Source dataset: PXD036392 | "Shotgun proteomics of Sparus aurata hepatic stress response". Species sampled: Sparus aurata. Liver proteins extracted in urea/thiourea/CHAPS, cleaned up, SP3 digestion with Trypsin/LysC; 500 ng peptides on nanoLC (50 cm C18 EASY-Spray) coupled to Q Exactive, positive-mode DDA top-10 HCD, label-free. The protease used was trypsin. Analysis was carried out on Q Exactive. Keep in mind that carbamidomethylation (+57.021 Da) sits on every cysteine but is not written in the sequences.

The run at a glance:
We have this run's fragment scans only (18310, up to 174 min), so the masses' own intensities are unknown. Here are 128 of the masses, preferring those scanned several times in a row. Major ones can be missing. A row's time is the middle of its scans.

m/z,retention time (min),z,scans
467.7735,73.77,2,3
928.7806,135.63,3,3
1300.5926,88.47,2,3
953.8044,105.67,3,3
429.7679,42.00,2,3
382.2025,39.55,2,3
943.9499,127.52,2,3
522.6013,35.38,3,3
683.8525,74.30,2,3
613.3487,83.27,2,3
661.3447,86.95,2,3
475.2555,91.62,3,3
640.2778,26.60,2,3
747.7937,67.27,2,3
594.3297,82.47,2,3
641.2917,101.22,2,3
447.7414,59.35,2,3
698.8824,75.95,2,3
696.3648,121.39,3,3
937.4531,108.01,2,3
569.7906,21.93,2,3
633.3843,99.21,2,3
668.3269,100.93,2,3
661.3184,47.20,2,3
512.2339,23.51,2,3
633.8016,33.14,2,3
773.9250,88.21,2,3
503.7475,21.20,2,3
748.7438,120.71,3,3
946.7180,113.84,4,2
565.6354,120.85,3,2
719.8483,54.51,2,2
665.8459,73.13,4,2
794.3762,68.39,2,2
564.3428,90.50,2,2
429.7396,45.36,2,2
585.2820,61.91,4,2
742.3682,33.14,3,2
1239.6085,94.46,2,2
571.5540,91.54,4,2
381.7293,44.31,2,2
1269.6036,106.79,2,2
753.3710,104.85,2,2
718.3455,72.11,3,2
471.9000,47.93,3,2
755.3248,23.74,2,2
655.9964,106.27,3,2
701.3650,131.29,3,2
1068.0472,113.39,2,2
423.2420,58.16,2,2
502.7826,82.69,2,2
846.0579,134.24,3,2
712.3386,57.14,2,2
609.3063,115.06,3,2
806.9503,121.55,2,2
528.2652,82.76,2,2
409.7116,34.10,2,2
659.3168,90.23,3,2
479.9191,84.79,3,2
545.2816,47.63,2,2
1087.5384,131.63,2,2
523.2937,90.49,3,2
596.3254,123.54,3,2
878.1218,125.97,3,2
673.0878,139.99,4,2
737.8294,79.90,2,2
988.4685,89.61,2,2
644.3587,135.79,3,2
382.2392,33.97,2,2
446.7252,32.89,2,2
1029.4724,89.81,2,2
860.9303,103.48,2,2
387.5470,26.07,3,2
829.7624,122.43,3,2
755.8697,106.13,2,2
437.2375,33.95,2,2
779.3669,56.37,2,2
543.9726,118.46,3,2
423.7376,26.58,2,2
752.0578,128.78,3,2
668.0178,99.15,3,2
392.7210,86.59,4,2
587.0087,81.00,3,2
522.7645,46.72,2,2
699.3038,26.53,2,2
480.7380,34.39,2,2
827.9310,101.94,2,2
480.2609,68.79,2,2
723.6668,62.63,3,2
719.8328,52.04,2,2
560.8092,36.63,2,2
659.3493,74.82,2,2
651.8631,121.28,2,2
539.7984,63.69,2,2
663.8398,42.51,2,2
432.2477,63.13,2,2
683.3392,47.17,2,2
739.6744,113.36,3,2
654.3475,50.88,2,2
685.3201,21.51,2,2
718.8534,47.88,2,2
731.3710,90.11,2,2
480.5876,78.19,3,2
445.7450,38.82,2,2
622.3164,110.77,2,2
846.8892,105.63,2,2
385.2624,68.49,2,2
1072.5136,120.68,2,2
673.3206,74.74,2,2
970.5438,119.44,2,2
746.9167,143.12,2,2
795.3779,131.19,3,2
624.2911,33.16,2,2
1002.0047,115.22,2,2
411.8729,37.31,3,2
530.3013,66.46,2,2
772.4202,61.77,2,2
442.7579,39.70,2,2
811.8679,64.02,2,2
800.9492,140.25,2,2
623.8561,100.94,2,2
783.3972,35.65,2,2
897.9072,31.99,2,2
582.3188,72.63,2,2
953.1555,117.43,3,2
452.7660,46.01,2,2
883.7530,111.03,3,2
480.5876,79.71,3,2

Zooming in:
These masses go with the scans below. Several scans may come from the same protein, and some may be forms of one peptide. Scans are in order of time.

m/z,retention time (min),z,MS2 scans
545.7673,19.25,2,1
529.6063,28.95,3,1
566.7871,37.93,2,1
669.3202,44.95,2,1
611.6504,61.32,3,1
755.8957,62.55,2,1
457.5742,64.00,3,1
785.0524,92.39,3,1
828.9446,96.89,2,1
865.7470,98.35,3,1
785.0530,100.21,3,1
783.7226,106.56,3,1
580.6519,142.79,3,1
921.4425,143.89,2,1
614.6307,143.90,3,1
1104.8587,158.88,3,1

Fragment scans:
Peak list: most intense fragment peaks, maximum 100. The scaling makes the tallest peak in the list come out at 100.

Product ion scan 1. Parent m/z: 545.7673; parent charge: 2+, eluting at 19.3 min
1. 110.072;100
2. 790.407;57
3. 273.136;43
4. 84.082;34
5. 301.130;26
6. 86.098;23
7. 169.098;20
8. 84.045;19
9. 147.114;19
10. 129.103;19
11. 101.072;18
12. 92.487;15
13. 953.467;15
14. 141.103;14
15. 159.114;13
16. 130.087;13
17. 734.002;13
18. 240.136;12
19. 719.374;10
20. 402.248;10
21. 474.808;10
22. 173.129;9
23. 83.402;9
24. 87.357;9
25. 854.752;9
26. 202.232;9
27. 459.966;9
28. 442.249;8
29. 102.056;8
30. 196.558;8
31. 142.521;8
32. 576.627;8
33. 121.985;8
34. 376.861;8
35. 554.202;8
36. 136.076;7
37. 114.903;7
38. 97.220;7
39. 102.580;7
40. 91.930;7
What it could be:
1. HYASTEVAGR 90%
Protein: Spectrin alpha chain, non-erythrocytic 1 (SPTAN1, A0A671Y1M2)
Annotation:
imm(E-H2O) 84.045
imm(E) 102.056
imm(H) 110.072
imm(Y) 136.076
a2 273.136
b2 301.130
y4 402.248
y7 719.374
y8 790.407
y9 953.467

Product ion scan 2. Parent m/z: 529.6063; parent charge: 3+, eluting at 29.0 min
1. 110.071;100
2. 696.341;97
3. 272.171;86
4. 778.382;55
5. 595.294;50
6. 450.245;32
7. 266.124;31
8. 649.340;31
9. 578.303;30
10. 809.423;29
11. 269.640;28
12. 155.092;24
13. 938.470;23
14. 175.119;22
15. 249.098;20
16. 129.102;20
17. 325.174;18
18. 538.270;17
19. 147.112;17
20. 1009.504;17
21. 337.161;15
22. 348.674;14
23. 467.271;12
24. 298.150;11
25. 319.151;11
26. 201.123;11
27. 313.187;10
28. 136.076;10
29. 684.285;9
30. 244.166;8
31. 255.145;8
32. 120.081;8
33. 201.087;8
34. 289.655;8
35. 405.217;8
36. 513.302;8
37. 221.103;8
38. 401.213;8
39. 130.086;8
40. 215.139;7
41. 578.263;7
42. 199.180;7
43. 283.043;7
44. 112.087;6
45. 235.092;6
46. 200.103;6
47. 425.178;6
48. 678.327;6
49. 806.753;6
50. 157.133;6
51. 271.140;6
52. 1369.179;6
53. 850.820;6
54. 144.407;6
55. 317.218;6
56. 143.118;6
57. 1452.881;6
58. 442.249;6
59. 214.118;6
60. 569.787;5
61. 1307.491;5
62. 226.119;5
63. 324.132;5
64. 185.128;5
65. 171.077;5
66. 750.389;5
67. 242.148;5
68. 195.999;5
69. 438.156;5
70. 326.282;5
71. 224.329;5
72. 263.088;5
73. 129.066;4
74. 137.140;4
What it could be:
1. HQALQAEITGHEPR 99%
Protein: Spectrin alpha chain, non-erythrocytic 1 (SPTAN1, A0A671Y1M2)
Annotation:
imm(H) 110.071
imm(R-NH3) 112.087
internal AL-CO 157.133
y1 175.119
internal AL 185.128
internal QA 200.103
internal AE 201.087
internal IT 215.139
internal LQ 242.148
b2-NH3 249.098
y2-NH3 255.145
b2 266.124
y4++ 269.640
y2 272.171
b5++ 289.655
y5++ 298.150
internal QAL 313.187
b3-H2O 319.151
internal GHE 324.132
b6++ 325.174
b3 337.161
y6++ 348.674
y3 401.213
y7++ 405.217
internal TGHE 425.178
b4 450.245
y4 538.270
y5-NH3 578.263
b5 578.303
y5 595.294
b6 649.340
y6-H2O 678.327
y6 696.341
a7 750.389
b7 778.382
y7 809.423
y8 938.470
y9 1009.504

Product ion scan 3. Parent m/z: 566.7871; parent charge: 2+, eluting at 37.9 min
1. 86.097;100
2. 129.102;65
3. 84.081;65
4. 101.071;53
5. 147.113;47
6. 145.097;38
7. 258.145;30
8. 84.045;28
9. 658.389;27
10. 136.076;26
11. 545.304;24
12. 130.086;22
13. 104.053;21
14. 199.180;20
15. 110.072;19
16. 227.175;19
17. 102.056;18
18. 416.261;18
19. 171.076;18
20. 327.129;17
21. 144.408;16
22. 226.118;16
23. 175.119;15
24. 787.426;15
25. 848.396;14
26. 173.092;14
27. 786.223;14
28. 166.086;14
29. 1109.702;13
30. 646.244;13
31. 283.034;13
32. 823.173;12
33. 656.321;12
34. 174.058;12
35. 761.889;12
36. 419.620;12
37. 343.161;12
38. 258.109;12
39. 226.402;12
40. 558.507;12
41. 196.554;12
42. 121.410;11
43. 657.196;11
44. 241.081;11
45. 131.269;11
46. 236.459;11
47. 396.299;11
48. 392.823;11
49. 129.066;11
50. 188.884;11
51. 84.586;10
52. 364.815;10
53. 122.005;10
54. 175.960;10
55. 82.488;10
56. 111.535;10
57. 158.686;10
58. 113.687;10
What it could be: unidentified

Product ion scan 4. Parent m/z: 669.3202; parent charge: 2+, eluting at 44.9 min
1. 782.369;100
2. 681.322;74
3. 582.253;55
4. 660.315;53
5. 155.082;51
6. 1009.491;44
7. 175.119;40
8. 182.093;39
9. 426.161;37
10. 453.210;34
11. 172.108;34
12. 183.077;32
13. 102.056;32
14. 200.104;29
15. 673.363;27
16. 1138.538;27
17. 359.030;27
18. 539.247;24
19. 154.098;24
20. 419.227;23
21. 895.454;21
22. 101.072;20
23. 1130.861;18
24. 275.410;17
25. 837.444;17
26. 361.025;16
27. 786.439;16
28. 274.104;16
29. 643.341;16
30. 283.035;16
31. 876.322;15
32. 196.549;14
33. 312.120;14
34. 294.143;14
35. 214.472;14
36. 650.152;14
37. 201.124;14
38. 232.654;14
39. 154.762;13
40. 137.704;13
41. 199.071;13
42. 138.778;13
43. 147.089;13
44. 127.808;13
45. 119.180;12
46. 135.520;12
What it could be:
1. QAENLTVEYDR 99%
Protein: Endoplasmic reticulum transmembrane protein (BCAP31, A0A671THR7)
Annotation:
a1 101.072
imm(E) 102.056
a2 172.108
y1 175.119
b2-H2O 182.093
b2-NH3 183.077
b2 200.104
internal TV 201.124
b3-NH3 312.120
b4-NH3 426.161
y3 453.210
b5-NH3 539.247
y4 582.253
prec-H2O++ 660.315
y5 681.322
y6 782.369
y7 895.454
y8 1009.491
y9 1138.538

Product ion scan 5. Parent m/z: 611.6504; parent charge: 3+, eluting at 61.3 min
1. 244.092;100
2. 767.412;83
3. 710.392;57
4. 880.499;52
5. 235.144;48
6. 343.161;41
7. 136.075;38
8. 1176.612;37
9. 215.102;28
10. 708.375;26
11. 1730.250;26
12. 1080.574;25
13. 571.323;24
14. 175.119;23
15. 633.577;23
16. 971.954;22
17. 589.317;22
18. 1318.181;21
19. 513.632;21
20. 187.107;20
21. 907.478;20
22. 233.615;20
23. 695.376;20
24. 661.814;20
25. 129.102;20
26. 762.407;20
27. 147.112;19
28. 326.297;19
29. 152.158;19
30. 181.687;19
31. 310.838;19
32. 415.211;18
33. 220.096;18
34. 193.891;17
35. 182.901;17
What it could be:
1. VDLTNNPTAIEHIHMK 90%
Protein: Endoplasmic reticulum transmembrane protein (BCAP31, A0A671THR7)
Annotation:
y1-H2O 129.102
y1 147.112
a2 187.107
b2 215.102
y3 415.211
y7 907.478
y10 1176.612

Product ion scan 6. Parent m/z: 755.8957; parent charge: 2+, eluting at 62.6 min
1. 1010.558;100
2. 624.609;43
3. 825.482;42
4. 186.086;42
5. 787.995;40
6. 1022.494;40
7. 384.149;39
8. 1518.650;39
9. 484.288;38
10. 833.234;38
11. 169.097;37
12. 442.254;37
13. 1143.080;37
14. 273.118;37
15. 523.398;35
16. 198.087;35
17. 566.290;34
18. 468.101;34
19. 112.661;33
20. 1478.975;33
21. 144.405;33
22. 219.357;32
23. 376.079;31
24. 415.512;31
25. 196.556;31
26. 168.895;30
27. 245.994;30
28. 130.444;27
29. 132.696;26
What it could be:
1. EGSQVGQLIDSHIK 60%
2. something unlisted 40%
Protein: UMP-CMP kinase (CMPK1, A0A671WXY1), if the peptide is right
Annotation:
internal GSQ 273.118
b4-H2O 384.149
y4 484.288
y7 825.482
y9 1010.558

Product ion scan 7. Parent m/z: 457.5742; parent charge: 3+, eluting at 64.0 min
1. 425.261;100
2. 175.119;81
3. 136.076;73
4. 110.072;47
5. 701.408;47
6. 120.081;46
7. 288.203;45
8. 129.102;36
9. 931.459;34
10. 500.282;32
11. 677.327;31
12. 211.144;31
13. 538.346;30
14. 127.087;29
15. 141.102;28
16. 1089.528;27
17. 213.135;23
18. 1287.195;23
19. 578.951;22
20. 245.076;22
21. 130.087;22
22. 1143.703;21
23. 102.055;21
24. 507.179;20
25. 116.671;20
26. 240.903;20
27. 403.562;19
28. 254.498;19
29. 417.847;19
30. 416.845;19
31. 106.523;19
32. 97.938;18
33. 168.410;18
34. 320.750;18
What it could be:
1. LPAGTDDYIHIR 99%
Protein: Eukaryotic translation initiation factor 1 (EIF1, A0A671XJM8)
Annotation:
imm(H) 110.072
imm(Y) 136.076
y1 175.119
b2 211.144
y3++ 213.135
y2 288.203
y3 425.261
y4 538.346
y5 701.408
y7 931.459
y9 1089.528

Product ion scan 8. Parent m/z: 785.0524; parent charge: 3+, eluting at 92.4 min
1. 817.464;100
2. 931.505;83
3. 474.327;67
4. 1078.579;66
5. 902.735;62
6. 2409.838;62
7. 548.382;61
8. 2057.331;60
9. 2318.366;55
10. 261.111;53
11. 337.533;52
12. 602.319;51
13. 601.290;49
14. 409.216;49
What it could be:
1. AISHPYYNSQNFNN(+0.98)DITLLK 80%
2. something unlisted 20%
Protein: chymotrypsin (CHTRI, Q0GYP6), if the peptide is right
Annotation:
b4 409.216
y4 474.327
y7 817.464
y8 931.505
y9 1078.579

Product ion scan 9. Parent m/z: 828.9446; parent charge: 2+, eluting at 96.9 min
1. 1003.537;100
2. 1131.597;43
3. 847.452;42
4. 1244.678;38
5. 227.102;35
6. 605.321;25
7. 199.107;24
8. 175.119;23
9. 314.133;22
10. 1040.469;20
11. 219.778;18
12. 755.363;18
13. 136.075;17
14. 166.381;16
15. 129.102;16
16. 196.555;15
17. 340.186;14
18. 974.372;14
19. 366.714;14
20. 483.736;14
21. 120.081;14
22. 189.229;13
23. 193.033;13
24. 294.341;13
What it could be:
1. VSPELQGVEISITER 90%
Protein: NODAL modulator 1 (NOMO2, A0A671U6Y2)
Annotation:
y1 175.119
internal PE-CO 199.107
internal PE 227.102
internal SPE 314.133
internal PEL 340.186
y5 605.321
y7 847.452
y9 1003.537
y10 1131.597
y11 1244.678

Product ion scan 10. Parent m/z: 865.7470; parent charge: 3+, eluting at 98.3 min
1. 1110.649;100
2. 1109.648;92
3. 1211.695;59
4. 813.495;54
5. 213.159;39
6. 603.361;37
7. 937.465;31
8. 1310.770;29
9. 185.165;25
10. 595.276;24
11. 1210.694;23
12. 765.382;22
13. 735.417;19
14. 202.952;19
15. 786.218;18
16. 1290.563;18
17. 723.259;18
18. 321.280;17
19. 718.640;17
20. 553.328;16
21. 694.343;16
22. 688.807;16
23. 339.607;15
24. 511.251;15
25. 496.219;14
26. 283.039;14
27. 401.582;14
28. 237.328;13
What it could be:
1. VLVSGPVGDYDVNGGNDATAVEMTSK 60%
2. something unlisted 40%
Protein: Aquaporin 1 (Q32ZE5), if the peptide is right
Annotation:
a2 185.165
b2 213.159
b6 553.328
y5 595.276
y14-H2O++ 688.807
y6 694.343
y7 765.382
y9 937.465

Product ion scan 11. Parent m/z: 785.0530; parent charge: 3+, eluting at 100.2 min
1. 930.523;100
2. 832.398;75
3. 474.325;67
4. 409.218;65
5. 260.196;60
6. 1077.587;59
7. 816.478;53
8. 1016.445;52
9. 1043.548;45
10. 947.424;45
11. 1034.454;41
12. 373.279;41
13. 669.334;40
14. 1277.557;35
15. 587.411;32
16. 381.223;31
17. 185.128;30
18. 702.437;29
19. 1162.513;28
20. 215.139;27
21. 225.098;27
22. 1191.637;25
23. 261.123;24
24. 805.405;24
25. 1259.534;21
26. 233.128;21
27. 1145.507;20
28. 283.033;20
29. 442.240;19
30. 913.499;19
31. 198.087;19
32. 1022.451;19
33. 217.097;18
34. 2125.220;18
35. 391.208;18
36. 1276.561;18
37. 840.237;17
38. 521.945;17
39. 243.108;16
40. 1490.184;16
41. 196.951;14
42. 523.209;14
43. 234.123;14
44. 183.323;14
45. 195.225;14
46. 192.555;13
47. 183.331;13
What it could be:
1. AISHPYYN(+0.98)SQNFNNDITLLK 99%
Protein: chymotrypsin (CHTRI, Q0GYP6)
Annotation:
b2 185.128
internal IT 215.139
internal SH 225.098
internal PY-CO 233.128
internal QN 243.108
y2 260.196
internal PY 261.123
y3 373.279
a4 381.223
b4-H2O 391.208
b4 409.218
y4 474.325
y5 587.411
b6 669.334
y6 702.437
y7 816.478
b7 832.398
y8-NH3 913.499
y8 930.523
b8 947.424
b9-H2O 1016.445
b9 1034.454
y9 1077.587
b10 1162.513
y10 1191.637
b11-NH3 1259.534
b11 1276.561

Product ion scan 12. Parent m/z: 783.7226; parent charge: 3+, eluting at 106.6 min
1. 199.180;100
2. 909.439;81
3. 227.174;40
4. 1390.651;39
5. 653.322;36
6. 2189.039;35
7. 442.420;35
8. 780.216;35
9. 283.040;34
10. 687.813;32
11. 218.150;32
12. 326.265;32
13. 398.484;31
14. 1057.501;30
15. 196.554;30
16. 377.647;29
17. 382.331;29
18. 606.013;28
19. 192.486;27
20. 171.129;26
What it could be:
1. IIMTTSAAGIYGNFGQANYSAAK 60%
2. something unlisted 40%
Protein: Peroxisomal multifunctional enzyme type 2 (HSD17B4, A0A671UV56), if the peptide is right
Annotation:
a2 199.180
y2 218.150
b2 227.174
y6 653.322
y9 909.439

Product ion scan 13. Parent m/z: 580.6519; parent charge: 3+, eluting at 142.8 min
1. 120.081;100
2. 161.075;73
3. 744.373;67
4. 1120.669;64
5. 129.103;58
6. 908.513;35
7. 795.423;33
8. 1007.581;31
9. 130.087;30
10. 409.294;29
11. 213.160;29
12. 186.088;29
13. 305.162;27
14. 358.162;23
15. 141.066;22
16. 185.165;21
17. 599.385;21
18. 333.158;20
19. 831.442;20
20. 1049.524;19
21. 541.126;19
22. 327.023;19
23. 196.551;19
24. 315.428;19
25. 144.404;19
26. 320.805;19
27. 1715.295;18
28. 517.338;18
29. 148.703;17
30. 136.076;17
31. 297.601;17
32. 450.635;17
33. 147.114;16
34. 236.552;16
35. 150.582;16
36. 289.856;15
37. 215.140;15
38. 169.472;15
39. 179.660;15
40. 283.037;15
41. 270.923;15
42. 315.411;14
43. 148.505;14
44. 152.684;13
What it could be:
1. GMGGAFVLVLYDELKK 90%
Protein: ADP/ATP translocase (si:dkey-251i10.1, A0A671YVT8)
Annotation:
imm(F) 120.081
y1-H2O 129.103
y1-NH3 130.087
imm(Y) 136.076
y1 147.114
a2 161.075
internal GGA 186.088
internal GGAF 333.158
internal DEL 358.162
y4 517.338
y6 795.423
y7 908.513
y8 1007.581
y9 1120.669

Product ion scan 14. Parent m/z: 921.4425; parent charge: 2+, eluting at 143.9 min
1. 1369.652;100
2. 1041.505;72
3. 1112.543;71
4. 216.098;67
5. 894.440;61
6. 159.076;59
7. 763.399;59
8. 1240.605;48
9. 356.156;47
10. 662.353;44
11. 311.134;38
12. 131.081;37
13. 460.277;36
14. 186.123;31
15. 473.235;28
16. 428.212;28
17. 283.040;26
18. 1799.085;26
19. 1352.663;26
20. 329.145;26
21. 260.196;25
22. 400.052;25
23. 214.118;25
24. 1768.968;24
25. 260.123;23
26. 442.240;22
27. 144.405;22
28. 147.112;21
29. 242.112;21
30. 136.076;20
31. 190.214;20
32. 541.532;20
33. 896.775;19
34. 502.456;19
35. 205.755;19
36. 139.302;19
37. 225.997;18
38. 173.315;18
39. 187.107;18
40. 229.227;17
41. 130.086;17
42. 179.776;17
What it could be:
1. SATNVEQAFMTMAAEIK 99%
Protein: a variant or close relative of Ras-related protein Rab-1A-like (rab1ba, A0A671XS07)
Annotation:
y1-NH3 130.086
a2 131.081
y1 147.112
b2 159.076
internal NV-CO 186.123
internal NV 214.118
internal TN 216.098
b3-H2O 242.112
b3 260.123
y2 260.196
internal EQA-H2O 311.134
internal EQA 329.145
b4-H2O 356.156
internal VEQA 428.212
y4 460.277
b5 473.235
y6 662.353
y7 763.399
y8 894.440
y9 1041.505
y10 1112.543
y11 1240.605
y12 1369.652

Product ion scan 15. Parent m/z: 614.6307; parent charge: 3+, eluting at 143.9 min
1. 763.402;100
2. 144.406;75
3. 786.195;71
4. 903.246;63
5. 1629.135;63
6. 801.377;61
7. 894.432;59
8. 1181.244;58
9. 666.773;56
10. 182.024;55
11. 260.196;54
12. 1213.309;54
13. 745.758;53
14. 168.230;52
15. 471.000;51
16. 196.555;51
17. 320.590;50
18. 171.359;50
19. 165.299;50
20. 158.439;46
Same neutral mass as scan 14, in a different charge state and at about the same time. Recurring here: scan 14's y2, y7 and y8.
What it could be:
1. SATNVEQAFMTMAAEIK 90%
Protein: a variant or close relative of Ras-related protein Rab-1A-like (rab1ba, A0A671XS07)
Annotation:
y2 260.196
y7 763.402
b8 801.377
y8 894.432

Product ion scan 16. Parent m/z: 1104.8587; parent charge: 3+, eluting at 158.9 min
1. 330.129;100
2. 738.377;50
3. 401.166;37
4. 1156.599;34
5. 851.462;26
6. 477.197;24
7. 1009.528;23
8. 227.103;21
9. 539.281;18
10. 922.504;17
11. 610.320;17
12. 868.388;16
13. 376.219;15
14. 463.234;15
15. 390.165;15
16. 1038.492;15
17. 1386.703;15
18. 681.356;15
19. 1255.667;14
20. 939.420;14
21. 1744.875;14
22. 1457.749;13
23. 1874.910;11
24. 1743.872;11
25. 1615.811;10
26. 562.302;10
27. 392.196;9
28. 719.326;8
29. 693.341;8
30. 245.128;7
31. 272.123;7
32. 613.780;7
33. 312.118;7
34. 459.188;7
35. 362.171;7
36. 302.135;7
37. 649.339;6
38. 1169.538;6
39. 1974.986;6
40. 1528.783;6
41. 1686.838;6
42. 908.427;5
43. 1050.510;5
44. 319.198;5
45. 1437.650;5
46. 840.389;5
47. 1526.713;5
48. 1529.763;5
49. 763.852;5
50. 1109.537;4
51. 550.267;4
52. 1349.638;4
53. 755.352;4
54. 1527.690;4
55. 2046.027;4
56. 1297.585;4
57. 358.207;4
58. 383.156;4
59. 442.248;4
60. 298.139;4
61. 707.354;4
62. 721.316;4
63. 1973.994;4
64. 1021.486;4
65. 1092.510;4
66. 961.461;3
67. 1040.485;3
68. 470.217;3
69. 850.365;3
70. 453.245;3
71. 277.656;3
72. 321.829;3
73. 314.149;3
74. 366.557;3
What it could be:
1. (+42.01)-SAEAPEYSPFFAVMGASAAMVFSALGAAYGTAK 99%
Protein: V-type proton ATPase proteolipid subunit (ATP6V0C, A0A671WJV5)
Annotation:
internal PE 227.103
internal PF 245.128
internal AEA 272.123
internal EAP 298.139
a3 302.135
b3-H2O 312.118
y3 319.198
b3 330.129
y4-H2O 358.207
y4 376.219
b4-H2O 383.156
internal PEY 390.165
internal PFF 392.196
b4 401.166
y10-NH3++ 453.245
internal PFFA 463.234
internal PEYS 477.197
y5 539.281
internal PFFAV 562.302
y6 610.320
y7 681.356
internal PFFAVM 693.341
internal PEYSPF 721.316
y8 738.377
y9 851.462
y10 922.504
y11 1009.528
y12 1156.599
y13 1255.667
y14 1386.703
y15 1457.749
y16 1528.783
y17 1615.811
y18 1686.838
y19 1743.872
y19 isotope 1744.875
y20 1874.910
y21 1973.994
y21 isotope 1974.986

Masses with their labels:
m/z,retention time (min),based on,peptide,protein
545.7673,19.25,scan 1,HYASTEVAGR,SPTAN1
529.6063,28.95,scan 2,HQALQAEITGHEPR,SPTAN1
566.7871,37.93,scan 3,no label,-
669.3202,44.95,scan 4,QAENLTVEYDR,BCAP31
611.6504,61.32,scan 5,VDLTNNPTAIEHIHMK,BCAP31
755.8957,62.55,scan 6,EGSQVGQLIDSHIK (uncertain),"CMPK1, if the peptide is right"
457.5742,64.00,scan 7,LPAGTDDYIHIR,EIF1
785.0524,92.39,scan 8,AISHPYYNSQNFNN(+0.98)DITLLK (uncertain),"CHTRI, if the peptide is right"
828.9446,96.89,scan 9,VSPELQGVEISITER,NOMO2
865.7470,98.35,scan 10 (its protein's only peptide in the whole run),VLVSGPVGDYDVNGGNDATAVEMTSK (uncertain),"Aquaporin 1 (Q32ZE5), if the peptide is right (rests on one peptide)"
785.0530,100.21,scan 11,AISHPYYN(+0.98)SQNFNNDITLLK,CHTRI
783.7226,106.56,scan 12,IIMTTSAAGIYGNFGQANYSAAK (uncertain),"HSD17B4, if the peptide is right"
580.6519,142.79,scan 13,GMGGAFVLVLYDELKK,si:dkey-251i10.1
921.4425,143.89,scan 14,SATNVEQAFMTMAAEIK,a variant or close relative of rab1ba
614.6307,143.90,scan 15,SATNVEQAFMTMAAEIK,a variant or close relative of rab1ba
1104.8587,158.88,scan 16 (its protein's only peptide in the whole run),(+42.01)-SAEAPEYSPFFAVMGASAAMVFSALGAAYGTAK,ATP6V0C (rests on one peptide)

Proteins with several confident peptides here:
- Scans 1 and 2: 2 peptides of Spectrin alpha chain, non-erythrocytic 1 (SPTAN1, A0A671Y1M2). These scans cover residues 643-652 and 826-839 of its 2481 residues.
- Scans 4 and 5: 2 peptides of Endoplasmic reticulum transmembrane protein (BCAP31, A0A671THR7). These scans cover residues 79-94 and 215-225 of its 252 residues.